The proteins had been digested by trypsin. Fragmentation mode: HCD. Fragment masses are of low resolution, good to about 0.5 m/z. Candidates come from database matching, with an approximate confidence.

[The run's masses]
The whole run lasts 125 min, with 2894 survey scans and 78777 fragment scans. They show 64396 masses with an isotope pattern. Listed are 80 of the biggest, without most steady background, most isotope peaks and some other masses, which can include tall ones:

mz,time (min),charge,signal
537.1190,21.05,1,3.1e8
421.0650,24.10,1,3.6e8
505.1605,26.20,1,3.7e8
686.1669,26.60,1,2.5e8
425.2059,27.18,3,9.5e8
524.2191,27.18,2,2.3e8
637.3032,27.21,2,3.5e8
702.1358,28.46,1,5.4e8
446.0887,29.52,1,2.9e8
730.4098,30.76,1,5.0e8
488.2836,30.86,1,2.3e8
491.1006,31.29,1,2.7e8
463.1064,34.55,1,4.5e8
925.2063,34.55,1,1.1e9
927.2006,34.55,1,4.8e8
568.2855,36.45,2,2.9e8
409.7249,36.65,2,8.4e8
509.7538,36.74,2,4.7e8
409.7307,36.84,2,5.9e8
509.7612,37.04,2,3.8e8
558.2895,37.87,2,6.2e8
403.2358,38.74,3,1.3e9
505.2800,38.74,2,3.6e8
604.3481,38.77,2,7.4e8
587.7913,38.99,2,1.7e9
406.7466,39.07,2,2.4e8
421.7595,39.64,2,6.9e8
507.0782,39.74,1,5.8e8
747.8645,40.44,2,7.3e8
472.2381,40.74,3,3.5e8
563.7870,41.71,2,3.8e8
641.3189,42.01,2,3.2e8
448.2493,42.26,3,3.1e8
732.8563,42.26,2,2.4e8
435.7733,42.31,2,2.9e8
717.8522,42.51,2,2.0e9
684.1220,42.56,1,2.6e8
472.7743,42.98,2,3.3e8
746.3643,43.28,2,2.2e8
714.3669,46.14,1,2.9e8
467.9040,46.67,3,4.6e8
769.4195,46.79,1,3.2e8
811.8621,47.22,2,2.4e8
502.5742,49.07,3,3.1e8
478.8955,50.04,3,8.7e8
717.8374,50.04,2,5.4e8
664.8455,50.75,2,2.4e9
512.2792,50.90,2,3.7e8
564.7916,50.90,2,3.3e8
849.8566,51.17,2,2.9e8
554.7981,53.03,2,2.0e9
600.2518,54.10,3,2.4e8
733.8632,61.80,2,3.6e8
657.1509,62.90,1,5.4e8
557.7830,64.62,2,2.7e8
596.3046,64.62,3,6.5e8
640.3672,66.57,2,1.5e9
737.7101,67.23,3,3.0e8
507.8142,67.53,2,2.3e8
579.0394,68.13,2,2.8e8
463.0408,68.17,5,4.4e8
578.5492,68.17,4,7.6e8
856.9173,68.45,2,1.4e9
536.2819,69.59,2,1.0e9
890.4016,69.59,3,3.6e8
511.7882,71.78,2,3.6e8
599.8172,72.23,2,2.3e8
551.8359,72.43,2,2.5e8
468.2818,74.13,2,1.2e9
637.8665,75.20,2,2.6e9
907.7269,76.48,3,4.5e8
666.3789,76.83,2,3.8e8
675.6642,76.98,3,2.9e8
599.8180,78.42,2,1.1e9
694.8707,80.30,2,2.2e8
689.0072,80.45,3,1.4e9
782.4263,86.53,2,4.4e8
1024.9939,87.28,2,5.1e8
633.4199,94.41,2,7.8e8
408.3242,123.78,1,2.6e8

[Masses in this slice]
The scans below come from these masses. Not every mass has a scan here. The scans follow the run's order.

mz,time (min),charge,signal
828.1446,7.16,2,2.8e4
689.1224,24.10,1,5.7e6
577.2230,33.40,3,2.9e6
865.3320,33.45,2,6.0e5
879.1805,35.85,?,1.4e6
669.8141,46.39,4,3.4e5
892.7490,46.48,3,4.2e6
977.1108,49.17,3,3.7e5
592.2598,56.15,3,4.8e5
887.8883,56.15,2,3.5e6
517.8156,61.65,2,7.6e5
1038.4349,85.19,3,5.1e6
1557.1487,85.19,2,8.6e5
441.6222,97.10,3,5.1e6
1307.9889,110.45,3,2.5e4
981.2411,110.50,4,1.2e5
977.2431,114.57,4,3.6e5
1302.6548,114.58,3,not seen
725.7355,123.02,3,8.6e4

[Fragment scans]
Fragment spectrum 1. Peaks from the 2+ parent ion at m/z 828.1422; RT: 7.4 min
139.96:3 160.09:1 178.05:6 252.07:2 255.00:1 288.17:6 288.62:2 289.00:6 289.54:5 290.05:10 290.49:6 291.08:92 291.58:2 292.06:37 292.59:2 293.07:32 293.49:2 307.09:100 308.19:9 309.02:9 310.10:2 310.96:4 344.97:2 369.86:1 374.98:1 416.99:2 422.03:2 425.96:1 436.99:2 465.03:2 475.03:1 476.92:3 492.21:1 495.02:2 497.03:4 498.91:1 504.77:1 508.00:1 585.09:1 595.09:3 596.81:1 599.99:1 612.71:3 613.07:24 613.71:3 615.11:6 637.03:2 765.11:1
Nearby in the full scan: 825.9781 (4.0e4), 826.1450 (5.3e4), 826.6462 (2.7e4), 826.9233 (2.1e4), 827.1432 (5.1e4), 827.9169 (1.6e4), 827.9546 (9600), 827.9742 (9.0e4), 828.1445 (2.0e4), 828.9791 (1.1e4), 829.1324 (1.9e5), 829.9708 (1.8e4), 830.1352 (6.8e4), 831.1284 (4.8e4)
Peptide: not identified

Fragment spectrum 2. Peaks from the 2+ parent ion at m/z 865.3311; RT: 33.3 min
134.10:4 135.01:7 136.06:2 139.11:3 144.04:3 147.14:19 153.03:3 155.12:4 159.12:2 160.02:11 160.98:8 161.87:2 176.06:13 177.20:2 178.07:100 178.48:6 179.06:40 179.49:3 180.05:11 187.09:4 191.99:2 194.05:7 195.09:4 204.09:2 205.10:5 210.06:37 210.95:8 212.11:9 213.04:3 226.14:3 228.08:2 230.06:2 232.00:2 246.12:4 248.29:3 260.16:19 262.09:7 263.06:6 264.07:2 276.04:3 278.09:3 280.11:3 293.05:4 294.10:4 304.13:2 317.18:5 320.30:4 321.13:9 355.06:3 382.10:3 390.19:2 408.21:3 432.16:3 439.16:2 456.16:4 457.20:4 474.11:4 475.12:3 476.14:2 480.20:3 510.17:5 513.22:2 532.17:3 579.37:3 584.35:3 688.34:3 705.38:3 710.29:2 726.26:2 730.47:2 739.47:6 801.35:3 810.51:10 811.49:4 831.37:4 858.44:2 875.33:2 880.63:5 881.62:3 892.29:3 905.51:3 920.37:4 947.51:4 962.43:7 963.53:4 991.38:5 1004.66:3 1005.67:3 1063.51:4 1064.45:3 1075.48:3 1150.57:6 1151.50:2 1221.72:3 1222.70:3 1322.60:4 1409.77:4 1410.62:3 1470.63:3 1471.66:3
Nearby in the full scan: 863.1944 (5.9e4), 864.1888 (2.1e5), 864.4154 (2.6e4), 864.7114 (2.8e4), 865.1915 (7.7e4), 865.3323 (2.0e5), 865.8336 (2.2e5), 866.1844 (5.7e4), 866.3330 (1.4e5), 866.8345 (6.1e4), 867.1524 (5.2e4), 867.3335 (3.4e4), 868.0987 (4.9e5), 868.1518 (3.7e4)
Peptide: C(+57.02)C(+57.02)STGC(+57.02)GHAC(+57.02)FGDIK (0.99)
Fragment ions: 147.14 y1, 260.16 y2, 293.05 a2, 321.13 b2, 390.19 b3-H2O, 408.21 b3, 432.16 y4, 579.37 y5, 726.26 b6, 739.47 y6, 810.51 y7, 811.49 y7 M+1, 920.37 b8, 947.51 y8, 991.38 b9, 1004.66 y9, 1322.60 y12, 1409.77 y13, 1410.62 y13 M+1, 1470.63 b13, 1471.66 b13 M+1

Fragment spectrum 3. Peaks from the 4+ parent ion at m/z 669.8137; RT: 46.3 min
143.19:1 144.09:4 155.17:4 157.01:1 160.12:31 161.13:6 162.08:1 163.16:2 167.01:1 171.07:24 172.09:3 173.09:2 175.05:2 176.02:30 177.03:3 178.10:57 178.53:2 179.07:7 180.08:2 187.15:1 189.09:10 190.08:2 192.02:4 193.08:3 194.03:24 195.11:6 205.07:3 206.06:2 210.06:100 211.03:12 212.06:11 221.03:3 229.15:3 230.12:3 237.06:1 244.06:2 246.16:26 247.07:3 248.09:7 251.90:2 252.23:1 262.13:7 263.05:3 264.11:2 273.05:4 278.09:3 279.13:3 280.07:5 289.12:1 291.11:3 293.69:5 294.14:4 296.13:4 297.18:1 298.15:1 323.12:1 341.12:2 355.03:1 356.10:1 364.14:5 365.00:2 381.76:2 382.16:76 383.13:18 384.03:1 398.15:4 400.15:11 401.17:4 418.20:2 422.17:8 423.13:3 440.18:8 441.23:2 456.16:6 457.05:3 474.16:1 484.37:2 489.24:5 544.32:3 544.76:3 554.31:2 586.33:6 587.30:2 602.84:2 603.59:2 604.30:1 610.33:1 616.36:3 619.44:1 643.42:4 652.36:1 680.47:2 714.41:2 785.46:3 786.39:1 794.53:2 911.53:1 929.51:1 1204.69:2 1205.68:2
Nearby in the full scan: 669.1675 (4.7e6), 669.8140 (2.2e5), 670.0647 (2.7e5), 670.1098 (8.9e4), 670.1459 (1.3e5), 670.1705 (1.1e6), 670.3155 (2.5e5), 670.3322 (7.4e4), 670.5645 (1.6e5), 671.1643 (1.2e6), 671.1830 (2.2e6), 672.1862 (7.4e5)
Peptide: C(+57.02)PPC(+57.02)TPESLAAC(+57.02)KPPPGAAAGPAGDAR (0.99)
Fragment ions: 178.10 b3 2+, 210.06 y4 2+, 229.15 y2-NH3, 230.12 a2, 246.16 y2, 400.15 y4-H2O, 489.24 y5, 586.33 y6, 587.30 y6 M+1, 602.84 y14 2+, 616.36 b5, 643.42 y7, 714.41 y8, 1204.69 y14, 1205.68 y14 M+1

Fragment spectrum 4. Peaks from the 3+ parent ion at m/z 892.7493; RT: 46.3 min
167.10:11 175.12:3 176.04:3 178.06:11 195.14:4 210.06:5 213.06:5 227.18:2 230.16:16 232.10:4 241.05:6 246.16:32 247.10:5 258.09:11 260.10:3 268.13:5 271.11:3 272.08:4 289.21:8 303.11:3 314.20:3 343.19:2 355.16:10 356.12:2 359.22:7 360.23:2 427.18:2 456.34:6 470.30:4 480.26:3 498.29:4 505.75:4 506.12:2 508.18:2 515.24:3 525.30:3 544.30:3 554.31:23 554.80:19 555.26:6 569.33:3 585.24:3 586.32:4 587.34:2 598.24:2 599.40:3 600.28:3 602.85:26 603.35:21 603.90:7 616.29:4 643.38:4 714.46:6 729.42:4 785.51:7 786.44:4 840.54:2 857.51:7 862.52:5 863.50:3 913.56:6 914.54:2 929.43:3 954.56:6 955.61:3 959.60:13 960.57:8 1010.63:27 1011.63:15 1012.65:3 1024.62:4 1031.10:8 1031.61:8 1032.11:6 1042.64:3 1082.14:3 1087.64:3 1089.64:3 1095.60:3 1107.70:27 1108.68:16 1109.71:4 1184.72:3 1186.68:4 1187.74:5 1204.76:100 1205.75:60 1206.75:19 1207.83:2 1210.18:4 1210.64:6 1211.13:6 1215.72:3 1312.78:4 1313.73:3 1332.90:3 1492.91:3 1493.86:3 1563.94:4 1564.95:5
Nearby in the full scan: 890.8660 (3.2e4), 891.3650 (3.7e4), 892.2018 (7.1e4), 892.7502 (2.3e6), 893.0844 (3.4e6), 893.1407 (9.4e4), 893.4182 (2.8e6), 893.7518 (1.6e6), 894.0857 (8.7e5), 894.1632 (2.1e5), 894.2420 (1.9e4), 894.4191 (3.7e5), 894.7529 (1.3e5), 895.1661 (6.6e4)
Same neutral mass as scan 3, in a different charge state and at about the same time. Shared peaks include that scan's b5, y2, y6, y7, y8, y14 and y14 2+.
Peptide: C(+57.02)PPC(+57.02)TPESLAAC(+57.02)KPPPGAAAGPAGDAR (0.99)
Fragment ions: 230.16 a2, 246.16 y2, 258.09 b2 or b4 2+, 355.16 b3, 356.12 b3 M+1, 515.24 b4, 554.31 y13 2+, 569.33 y6-NH3, 586.32 y6, 587.34 y6 M+1, 602.85 y14 2+, 616.29 b5, 643.38 y7, 714.46 y8, 913.56 y11, 914.54 y11 M+1, 929.43 b8, 1010.63 y12, 1011.63 y12 M+1, 1024.62 b9-H2O, 1031.10 y22 2+, 1042.64 b9, 1089.64 y13-H2O, 1095.60 b10-H2O, 1107.70 y13, 1108.68 y13 M+1, 1184.72 b11, 1186.68 y14-H2O, 1204.76 y14, 1205.75 y14 M+1, 1210.18 y25 2+, 1332.90 y15, 1492.91 y16, 1493.86 y16 M+1, 1563.94 y17

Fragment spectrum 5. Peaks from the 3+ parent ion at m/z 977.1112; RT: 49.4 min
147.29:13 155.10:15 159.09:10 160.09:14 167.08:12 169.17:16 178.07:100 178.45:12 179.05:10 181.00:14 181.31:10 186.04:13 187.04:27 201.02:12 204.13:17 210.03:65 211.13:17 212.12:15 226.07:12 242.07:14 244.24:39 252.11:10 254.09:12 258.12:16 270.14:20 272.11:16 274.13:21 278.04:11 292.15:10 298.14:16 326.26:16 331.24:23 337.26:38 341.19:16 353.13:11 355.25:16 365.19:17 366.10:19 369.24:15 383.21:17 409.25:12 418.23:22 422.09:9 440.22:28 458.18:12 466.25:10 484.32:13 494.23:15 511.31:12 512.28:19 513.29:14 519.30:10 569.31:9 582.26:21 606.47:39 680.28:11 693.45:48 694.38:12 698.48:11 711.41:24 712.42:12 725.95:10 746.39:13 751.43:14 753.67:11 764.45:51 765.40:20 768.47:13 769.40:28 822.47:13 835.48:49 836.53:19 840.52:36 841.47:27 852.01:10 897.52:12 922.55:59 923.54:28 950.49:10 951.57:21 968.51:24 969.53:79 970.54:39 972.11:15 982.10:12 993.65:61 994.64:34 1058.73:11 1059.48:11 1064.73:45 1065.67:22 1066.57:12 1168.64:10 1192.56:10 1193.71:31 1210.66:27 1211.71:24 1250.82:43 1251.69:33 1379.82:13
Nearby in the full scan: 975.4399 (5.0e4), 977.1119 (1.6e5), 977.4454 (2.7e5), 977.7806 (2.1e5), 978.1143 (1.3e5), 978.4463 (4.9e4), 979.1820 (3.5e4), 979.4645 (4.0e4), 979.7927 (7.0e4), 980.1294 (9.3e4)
Peptide: EGPVEGEAAEPGSPTAAEGEAASAASSTSSPK (0.99)
Fragment ions: 147.29 y1, 169.17 b2-H2O, 244.24 y2, 331.24 y3, 383.21 b4, 418.23 y4 or y9 2+, 484.32 a5, 512.28 b5, 519.30 y5, 569.31 b6, 606.47 y6, 693.45 y7, 694.38 y7 M+1, 698.48 b7, 725.95 y16 2+, 751.43 b8-H2O, 764.45 y8, 765.40 y8 M+1, 769.40 b8, 822.47 b9-H2O, 835.48 y9, 836.53 y9 M+1, 840.52 b9 or b18 2+, 922.55 y10, 923.54 y10 M+1, 969.53 b10, 970.54 b10 M+1, 993.65 y11, 994.64 y11 M+1, 1064.73 y12, 1065.67 y12 M+1, 1193.71 y13, 1210.66 b13, 1211.71 b13 M+1, 1250.82 y14, 1251.69 y14 M+1, 1379.82 y15

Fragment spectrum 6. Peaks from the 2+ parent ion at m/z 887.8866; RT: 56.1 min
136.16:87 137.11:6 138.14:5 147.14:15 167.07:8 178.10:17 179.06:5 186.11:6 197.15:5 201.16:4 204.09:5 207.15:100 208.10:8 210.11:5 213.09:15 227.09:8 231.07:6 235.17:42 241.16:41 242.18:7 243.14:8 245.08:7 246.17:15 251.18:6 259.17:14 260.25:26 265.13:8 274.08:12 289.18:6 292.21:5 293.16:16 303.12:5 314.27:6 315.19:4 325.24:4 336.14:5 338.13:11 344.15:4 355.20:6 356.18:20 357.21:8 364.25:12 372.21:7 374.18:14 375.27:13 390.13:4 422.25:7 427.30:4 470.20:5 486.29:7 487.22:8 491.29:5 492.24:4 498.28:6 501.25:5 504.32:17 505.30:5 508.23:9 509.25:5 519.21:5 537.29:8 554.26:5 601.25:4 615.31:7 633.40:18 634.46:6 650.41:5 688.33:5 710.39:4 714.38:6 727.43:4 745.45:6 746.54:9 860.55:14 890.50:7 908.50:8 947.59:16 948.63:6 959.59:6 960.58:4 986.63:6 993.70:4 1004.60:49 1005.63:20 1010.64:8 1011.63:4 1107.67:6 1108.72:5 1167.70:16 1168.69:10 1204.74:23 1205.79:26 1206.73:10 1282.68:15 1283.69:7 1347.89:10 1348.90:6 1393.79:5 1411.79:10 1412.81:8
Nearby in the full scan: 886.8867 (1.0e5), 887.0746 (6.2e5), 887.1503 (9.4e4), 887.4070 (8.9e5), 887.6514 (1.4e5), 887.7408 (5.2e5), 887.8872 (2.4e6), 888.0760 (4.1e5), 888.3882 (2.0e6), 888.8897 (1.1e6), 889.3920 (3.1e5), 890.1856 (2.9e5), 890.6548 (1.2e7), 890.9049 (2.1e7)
Peptide: AYEEDYGSNLEEDIK (0.99)
Fragment ions: 136.16 Imm-Y, 147.14 y1, 207.15 a2, 235.17 b2, 260.25 y2, 364.25 b3, 375.27 y3, 486.29 y4-H2O, 504.32 y4, 505.30 y4 M+1, 615.31 y5-H2O, 633.40 y5, 634.46 y5 M+1, 746.54 y6, 860.55 y7, 947.59 y8, 948.63 y8 M+1, 986.63 y9-H2O, 1004.60 y9, 1005.63 y9 M+1, 1167.70 y10, 1168.69 y10 M+1, 1282.68 y11, 1283.69 y11 M+1, 1393.79 y12-H2O, 1411.79 y12, 1412.81 y12 M+1

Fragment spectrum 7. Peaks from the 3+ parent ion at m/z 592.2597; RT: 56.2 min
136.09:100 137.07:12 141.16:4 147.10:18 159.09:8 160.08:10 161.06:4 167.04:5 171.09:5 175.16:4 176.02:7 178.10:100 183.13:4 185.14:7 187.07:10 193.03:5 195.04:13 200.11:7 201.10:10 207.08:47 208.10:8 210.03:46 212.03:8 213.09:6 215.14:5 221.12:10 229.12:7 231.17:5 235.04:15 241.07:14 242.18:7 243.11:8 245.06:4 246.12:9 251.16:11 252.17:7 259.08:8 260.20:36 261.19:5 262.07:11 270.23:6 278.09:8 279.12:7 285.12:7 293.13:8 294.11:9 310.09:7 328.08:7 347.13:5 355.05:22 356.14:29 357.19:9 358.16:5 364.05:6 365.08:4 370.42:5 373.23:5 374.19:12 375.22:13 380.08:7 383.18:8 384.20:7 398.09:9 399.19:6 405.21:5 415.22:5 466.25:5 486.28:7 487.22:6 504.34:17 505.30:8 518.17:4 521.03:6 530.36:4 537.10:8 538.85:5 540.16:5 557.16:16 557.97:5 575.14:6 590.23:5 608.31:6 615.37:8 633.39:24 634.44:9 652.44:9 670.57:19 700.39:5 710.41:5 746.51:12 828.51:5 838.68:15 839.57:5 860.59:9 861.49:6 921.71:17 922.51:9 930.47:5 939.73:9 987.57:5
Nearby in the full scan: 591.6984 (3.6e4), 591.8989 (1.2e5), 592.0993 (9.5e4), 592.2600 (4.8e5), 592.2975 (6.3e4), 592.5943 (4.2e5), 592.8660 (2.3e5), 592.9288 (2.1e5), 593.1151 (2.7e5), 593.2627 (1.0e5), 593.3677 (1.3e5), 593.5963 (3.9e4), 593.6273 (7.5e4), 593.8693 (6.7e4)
Same neutral mass as scan 6, at another charge and at about the same time. Shared peaks include that scan's b3, y1, y2, y3, y4, y5, y6 and y7.
Peptide: AYEEDYGSNLEEDIK (0.99)
Fragment ions: 136.09 Imm-Y, 147.10 y1, 207.08 a2, 235.04 b2, 243.11 y2-NH3, 260.20 y2, 364.05 b3, 375.22 y3, 486.28 y4-H2O, 504.34 y4, 505.30 y4 M+1, 590.23 b5-H2O, 608.31 b5, 633.39 y5, 634.44 y5 M+1, 746.51 y6, 860.59 y7, 861.49 y7 M+1

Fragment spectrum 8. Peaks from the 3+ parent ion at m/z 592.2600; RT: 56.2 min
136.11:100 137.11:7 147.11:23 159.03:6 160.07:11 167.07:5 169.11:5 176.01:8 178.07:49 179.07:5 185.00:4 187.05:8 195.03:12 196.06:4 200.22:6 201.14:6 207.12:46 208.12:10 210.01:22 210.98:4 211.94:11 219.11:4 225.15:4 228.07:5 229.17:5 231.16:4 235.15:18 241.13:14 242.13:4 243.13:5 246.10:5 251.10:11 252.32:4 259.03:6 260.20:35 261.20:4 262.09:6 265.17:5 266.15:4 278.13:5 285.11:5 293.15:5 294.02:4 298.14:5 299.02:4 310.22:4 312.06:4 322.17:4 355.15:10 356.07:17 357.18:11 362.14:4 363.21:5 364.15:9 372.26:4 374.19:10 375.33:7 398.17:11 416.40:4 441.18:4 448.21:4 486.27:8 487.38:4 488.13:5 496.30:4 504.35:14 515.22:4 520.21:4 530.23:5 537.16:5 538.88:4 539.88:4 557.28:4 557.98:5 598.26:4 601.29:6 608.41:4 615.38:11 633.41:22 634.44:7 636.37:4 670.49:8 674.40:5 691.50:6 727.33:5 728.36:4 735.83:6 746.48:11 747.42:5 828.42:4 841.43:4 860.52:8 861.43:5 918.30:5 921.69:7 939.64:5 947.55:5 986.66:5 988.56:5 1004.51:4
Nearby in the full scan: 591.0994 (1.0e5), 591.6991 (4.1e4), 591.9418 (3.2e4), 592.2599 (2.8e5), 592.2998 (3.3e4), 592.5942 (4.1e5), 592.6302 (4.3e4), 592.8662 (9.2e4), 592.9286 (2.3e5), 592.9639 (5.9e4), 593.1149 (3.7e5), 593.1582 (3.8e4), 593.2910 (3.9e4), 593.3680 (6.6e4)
The same neutral mass as scan 6, at another charge and at about the same time. Shared peaks include scan 6's y1, y2, y4, y5, y6, y7, y8 and y9.
Peptide: AYEEDYGSNLEEDIK (0.99)
Fragment ions: 136.11 Imm-Y, 147.11 y1, 207.12 a2, 235.15 b2, 260.20 y2, 364.15 b3, 486.27 y4-H2O, 504.35 y4, 615.38 y5-H2O, 633.41 y5, 634.44 y5 M+1, 746.48 y6, 747.42 y6 M+1, 828.42 b7, 860.52 y7, 861.43 y7 M+1, 947.55 y8, 1004.51 y9

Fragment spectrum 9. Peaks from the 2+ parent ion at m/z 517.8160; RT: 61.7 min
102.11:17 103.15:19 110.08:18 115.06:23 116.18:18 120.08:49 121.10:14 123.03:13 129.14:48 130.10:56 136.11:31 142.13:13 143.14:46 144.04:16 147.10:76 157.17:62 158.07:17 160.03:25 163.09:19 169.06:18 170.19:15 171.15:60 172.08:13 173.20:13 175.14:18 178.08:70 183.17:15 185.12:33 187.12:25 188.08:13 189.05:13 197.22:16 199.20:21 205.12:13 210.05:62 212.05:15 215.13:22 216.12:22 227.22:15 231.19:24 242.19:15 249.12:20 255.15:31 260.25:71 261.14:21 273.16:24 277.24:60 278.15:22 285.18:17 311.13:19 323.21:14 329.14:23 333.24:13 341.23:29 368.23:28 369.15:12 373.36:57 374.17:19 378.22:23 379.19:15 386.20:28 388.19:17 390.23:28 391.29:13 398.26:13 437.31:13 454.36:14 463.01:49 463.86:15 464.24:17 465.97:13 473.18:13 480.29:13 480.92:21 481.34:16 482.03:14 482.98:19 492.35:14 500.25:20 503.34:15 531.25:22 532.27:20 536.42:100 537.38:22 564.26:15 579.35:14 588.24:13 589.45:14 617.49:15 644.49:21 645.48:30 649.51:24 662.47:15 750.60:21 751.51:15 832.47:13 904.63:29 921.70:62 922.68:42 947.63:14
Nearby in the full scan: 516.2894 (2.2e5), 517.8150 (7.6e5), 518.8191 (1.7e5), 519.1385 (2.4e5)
Peptide: LGNTIYLLK (0.99)
Fragment ions: 129.14 y1-H2O, 136.11 Imm-Y, 143.14 a2, 147.10 y1, 171.15 b2, 242.19 y2-H2O, 260.25 y2, 285.18 b3, 368.23 b4-H2O, 373.36 y3, 374.17 y3 M+1, 386.20 b4, 481.34 b5-H2O, 536.42 y4, 537.38 y4 M+1, 649.51 y5, 662.47 b6, 750.60 y6, 921.70 y8, 922.68 y8 M+1

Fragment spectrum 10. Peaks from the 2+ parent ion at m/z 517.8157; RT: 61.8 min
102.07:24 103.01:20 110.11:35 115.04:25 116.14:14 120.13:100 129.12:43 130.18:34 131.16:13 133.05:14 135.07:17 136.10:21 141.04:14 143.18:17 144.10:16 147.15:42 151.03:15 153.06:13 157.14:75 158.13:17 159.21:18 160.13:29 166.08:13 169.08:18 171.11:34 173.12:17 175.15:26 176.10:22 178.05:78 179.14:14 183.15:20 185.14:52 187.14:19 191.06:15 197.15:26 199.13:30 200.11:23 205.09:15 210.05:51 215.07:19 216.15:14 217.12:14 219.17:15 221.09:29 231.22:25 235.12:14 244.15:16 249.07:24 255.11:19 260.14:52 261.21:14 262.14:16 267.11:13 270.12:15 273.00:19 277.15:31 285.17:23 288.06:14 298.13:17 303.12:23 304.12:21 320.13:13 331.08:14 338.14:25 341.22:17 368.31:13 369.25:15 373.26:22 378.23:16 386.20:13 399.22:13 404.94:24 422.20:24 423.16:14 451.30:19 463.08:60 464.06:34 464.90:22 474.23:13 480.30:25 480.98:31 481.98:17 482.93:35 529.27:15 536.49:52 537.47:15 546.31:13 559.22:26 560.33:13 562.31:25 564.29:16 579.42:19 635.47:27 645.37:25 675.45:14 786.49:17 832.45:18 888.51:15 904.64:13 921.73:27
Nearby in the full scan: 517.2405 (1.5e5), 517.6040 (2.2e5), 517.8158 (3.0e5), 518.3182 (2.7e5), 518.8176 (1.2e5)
The same precursor as scan 9 and at about the same time. Recurring here: scan 9's b2, b3, b4, y1, y2, y3, y4 and y8.
Peptide: LGNTIYLLK (0.99)
Fragment ions: 129.12 y1-H2O, 136.10 Imm-Y, 143.18 a2, 147.15 y1, 153.06 b2-H2O, 171.11 b2, 260.14 y2, 267.11 b3-H2O, 285.17 b3, 368.31 b4-H2O, 369.25 b4-NH3, 373.26 y3, 386.20 b4, 536.49 y4, 537.47 y4 M+1, 645.37 b6-NH3, 888.51 b8, 921.73 y8

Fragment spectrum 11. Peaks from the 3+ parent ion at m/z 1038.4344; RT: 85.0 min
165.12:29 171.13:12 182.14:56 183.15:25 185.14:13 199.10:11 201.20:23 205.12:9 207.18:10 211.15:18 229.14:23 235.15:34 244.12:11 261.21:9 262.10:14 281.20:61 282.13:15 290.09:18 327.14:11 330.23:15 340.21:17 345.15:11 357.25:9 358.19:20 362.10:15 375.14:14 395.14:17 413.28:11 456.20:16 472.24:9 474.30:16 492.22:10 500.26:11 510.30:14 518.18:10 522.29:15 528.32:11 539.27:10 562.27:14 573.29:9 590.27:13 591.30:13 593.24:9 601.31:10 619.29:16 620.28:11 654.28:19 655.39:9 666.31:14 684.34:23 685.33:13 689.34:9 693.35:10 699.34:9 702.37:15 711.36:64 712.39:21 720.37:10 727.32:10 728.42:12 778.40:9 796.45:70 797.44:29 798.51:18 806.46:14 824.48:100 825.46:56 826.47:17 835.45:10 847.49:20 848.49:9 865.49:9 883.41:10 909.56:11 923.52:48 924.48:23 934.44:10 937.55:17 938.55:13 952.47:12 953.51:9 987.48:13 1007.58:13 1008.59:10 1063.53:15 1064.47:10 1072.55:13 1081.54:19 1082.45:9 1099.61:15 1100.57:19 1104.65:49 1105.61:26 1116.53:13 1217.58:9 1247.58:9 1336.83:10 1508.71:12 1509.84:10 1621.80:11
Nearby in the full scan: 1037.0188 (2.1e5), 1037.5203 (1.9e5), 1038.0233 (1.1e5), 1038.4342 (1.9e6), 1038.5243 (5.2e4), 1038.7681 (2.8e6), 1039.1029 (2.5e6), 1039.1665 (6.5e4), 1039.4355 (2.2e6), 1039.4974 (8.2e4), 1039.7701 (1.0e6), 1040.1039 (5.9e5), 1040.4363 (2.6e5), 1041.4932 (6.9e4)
Peptide: EVEC(+57.02)TTYSEIC(+57.02)TMEYIPHC(+57.02)GSDGIVY (0.90); or EVEC(+57.02)TTYSEIC(+57.02)TMEYLPHC(+57.02)GSDGIVY (0.10)
Fragment ions (top candidate): 182.14 y1, 201.20 a2, 211.15 b2-H2O, 229.14 b2, 281.20 y2, 330.23 a3, 340.21 b3-H2O, 358.19 b3, 500.26 b4-H2O, 518.18 b4, 601.31 b5-H2O, 619.29 b5, 720.37 b6, 883.41 b7, 1007.58 y9, 1008.59 y9 M+1, 1072.55 y18 2+, 1099.61 b9, 1104.65 y10, 1105.61 y10 M+1, 1217.58 y11

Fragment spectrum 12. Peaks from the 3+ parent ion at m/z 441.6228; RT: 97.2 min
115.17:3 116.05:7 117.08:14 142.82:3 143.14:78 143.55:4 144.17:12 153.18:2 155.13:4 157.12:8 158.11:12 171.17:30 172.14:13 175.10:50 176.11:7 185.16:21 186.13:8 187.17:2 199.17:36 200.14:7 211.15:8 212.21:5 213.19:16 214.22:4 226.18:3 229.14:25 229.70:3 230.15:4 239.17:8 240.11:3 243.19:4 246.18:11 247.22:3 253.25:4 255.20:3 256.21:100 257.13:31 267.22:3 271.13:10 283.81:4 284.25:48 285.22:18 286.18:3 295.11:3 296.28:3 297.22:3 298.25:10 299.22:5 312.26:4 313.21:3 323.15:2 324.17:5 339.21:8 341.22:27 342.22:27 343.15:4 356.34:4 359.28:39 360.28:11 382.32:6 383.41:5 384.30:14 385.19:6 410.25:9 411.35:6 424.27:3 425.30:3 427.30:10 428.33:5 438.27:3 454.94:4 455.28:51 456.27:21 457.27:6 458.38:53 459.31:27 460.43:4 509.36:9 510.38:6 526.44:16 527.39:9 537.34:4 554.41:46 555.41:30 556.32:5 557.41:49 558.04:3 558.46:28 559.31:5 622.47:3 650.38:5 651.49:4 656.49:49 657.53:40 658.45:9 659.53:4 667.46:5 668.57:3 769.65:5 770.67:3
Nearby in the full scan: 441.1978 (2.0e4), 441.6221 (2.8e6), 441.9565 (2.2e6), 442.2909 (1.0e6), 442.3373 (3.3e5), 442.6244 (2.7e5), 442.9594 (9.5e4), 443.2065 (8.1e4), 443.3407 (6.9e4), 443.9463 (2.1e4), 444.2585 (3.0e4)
Peptide: (+57.02)-LLGNVLVVVLAR (0.70); or none of these (0.30)
Fragment ions: 143.14 a1, 157.12 y1-H2O, 158.11 y1-NH3, 171.17 b1, 175.10 y1, 229.14 y2-NH3, 246.18 y2, 256.21 a2, 284.25 b2, 341.22 b3, 342.22 y3-NH3, 359.28 y3, 360.28 y3 M+1, 427.30 a4, 438.27 b4-NH3, 455.28 b4, 456.27 b4 M+1, 458.38 y4, 537.34 b5-NH3, 554.41 b5, 557.41 y5, 656.49 y6, 667.46 b6, 668.57 b6 M+1, 769.65 y7, 770.67 y7 M+1

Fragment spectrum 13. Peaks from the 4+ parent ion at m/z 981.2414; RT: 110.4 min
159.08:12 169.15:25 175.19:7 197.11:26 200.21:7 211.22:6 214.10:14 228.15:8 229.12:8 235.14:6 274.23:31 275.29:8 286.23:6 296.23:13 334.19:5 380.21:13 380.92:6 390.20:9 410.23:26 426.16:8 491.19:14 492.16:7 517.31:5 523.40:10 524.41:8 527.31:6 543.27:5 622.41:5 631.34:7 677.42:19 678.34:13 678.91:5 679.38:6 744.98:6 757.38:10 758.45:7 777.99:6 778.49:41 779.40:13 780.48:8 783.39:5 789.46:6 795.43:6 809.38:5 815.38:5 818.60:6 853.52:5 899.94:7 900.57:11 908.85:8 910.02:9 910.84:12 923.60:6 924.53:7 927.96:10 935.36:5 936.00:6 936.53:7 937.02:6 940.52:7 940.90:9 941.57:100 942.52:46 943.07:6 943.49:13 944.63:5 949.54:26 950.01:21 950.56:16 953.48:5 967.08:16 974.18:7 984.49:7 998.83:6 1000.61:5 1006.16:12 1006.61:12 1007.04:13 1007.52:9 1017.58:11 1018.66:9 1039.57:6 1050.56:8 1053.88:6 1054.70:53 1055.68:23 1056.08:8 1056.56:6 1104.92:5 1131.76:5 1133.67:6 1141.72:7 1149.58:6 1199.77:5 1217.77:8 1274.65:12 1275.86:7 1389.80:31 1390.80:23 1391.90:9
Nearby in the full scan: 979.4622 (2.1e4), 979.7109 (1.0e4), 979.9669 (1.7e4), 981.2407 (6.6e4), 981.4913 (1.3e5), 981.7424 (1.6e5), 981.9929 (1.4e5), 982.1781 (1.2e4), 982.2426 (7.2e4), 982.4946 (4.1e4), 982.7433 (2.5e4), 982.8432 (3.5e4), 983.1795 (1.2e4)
Peptide: EIHM(+15.99)TEFLDKLDFYVLPVVNIDGYIYTWTTNR (0.99)
Fragment ions: 159.08 Imm-W, 175.19 y1, 380.21 b3, 390.20 y3, 491.19 y4, 527.31 b4, 677.42 y5, 744.98 b12 2+, 757.38 b6, 778.49 y6, 779.40 y6 M+1, 923.60 y7-H2O, 924.53 y7-NH3, 941.57 y7, 942.52 y7 M+1, 949.54 b15 2+, 1006.16 b16 2+, 1007.04 y25 3+, 1017.58 b8, 1054.70 y8 or b17 2+, 1199.77 y9-H2O, 1274.65 y10, 1389.80 y11, 1390.80 y11 M+1

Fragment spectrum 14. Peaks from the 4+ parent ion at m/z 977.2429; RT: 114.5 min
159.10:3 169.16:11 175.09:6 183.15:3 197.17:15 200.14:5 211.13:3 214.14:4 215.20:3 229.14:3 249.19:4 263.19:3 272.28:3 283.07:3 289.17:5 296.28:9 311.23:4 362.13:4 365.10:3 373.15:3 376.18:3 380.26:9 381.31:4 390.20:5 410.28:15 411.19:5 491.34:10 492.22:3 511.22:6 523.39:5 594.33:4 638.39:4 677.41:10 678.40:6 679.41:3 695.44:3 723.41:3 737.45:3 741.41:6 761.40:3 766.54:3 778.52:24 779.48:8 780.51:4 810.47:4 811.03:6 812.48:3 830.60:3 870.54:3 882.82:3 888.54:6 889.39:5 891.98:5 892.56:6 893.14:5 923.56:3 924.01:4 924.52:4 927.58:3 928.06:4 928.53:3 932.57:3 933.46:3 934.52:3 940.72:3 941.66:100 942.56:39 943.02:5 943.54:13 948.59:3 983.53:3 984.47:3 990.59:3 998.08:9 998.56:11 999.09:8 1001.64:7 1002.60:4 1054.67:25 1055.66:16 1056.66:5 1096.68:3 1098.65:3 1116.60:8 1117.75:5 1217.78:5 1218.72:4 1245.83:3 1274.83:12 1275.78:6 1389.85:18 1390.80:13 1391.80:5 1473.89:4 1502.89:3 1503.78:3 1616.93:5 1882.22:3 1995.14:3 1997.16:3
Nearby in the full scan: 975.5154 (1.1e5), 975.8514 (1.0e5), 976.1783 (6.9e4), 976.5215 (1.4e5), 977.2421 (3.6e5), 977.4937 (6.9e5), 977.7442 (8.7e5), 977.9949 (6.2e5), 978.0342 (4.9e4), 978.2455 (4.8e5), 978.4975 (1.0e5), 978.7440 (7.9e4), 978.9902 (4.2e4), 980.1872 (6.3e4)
Relative to scan 13, this peptide measures about 15.99 Da lighter. The peaks in common include that scan's b3, y4, y5, y6, y7, y10 and y11. Shifted by that mass, divided by the ion's charge: scan 13's b6 to 741.41, b8 to 1001.64, b16 2+ to 998.08.
Peptide: EIHMTEFLDKLDFYVLPVVNIDGYIYTWTTNR (0.99)
Fragment ions: 272.28 y2-NH3, 380.26 b3, 491.34 y4, 492.22 y4 M+1, 677.41 y5, 695.44 y11 2+, 723.41 b6-H2O, 741.41 b6, 778.52 y6, 779.48 y6 M+1, 810.47 b13 2+, 870.54 b7-H2O, 888.54 b7, 923.56 y7-H2O, 924.52 y7-NH3, 941.66 y7, 942.56 y7 M+1, 998.08 b16 2+, 1001.64 b8, 1002.60 b8 M+1, 1054.67 y8, 1055.66 y8 M+1, 1098.65 b9-H2O, 1116.60 b9, 1117.75 b9 M+1, 1274.83 y10, 1275.78 y10 M+1, 1389.85 y11, 1390.80 y11 M+1, 1502.89 y12, 1503.78 y12 M+1, 1616.93 y13, 1995.14 b16

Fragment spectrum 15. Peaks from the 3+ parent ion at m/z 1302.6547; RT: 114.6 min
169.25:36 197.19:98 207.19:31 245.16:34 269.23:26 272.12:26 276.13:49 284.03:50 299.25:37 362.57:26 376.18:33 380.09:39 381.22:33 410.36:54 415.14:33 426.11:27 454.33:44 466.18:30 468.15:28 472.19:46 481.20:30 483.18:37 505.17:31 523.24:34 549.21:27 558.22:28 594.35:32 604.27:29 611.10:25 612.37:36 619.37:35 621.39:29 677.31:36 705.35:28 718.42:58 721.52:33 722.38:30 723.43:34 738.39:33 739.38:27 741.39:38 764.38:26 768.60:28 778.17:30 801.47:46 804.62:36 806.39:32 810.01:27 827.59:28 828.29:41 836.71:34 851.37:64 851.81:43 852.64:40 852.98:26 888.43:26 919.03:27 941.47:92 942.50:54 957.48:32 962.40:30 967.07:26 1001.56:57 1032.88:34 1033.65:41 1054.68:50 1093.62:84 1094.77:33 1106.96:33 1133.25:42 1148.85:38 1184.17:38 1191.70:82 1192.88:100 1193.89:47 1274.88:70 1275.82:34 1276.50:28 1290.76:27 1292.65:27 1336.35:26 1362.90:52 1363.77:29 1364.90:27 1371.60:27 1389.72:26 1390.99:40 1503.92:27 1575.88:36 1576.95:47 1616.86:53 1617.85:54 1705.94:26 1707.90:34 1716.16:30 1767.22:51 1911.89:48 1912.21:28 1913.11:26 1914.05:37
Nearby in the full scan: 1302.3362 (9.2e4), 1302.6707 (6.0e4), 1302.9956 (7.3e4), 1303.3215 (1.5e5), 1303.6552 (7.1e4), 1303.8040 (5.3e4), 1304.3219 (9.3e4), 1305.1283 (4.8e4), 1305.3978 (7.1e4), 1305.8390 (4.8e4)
Same neutral mass as scan 14, at another charge and at about the same time. The peaks in common include that scan's b7, b8, y5, y7, y8, y10, y11 and y13.
Peptide: EIHMTEFLDKLDFYVLPVVNIDGYIYTWTTNR (0.98)
Fragment ions: 272.12 y2-NH3, 380.09 b3, 612.37 b5, 677.31 y5, 741.39 b6, 764.38 b19 3+, 888.43 b7, 941.47 y7, 942.50 y7 M+1, 1001.56 b8, 1054.68 y8, 1274.88 y10, 1275.82 y10 M+1, 1336.35 b23-H2O 2+, 1371.60 y11-H2O, 1389.72 y11, 1616.86 y13, 1617.85 y13 M+1, 1716.16 y14, 1911.89 y16

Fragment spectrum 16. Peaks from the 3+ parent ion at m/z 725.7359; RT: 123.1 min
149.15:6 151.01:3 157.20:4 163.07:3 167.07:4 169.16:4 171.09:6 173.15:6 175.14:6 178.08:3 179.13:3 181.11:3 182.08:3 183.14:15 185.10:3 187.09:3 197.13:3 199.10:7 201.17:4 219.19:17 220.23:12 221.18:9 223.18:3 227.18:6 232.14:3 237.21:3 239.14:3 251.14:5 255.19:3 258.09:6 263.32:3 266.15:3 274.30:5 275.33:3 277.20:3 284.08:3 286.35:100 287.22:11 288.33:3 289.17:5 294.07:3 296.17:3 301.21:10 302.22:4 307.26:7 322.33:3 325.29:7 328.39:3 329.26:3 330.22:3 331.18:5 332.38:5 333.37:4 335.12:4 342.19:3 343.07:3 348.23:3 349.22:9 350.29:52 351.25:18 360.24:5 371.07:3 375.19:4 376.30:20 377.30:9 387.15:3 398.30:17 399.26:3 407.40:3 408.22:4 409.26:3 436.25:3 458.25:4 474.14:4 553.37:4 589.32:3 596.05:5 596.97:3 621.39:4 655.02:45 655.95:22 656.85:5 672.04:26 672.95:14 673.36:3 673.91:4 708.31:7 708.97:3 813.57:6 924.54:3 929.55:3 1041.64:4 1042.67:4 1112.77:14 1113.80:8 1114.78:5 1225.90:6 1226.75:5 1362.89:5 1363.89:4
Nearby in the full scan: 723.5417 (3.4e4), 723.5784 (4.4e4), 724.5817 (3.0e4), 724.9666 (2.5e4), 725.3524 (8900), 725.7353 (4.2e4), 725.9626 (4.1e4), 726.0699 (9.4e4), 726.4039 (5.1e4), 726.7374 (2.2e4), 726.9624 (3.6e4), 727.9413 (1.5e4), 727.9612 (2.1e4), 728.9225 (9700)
Peptide: (+42.01)-SSLGEAIIHLAIDLFHQIR (0.99)
Fragment ions: 175.14 y1, 199.10 b2-H2O, 330.22 b3, 387.15 b4, 553.37 y4, 1041.64 y8, 1112.77 y9, 1113.80 y9 M+1

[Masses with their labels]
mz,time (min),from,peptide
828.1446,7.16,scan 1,unknown
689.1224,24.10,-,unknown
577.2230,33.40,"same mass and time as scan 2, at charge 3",C(+57.02)C(+57.02)STGC(+57.02)GHAC(+57.02)FGDIK
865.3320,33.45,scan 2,C(+57.02)C(+57.02)STGC(+57.02)GHAC(+57.02)FGDIK
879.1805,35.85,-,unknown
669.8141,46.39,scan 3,C(+57.02)PPC(+57.02)TPESLAAC(+57.02)KPPPGAAAGPAGDAR
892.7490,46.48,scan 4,C(+57.02)PPC(+57.02)TPESLAAC(+57.02)KPPPGAAAGPAGDAR
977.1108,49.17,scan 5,EGPVEGEAAEPGSPTAAEGEAASAASSTSSPK
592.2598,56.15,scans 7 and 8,AYEEDYGSNLEEDIK
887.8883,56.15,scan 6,AYEEDYGSNLEEDIK
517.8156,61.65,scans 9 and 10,LGNTIYLLK
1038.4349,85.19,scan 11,EVEC(+57.02)TTYSEIC(+57.02)TMEYIPHC(+57.02)GSDGIVY
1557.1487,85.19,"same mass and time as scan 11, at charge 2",EVEC(+57.02)TTYSEIC(+57.02)TMEYIPHC(+57.02)GSDGIVY
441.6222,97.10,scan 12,(+57.02)-LLGNVLVVVLAR (uncertain)
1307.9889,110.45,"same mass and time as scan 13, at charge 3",EIHM(+15.99)TEFLDKLDFYVLPVVNIDGYIYTWTTNR
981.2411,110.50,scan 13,EIHM(+15.99)TEFLDKLDFYVLPVVNIDGYIYTWTTNR
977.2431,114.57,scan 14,EIHMTEFLDKLDFYVLPVVNIDGYIYTWTTNR
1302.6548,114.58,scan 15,EIHMTEFLDKLDFYVLPVVNIDGYIYTWTTNR
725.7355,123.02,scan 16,(+42.01)-SSLGEAIIHLAIDLFHQIR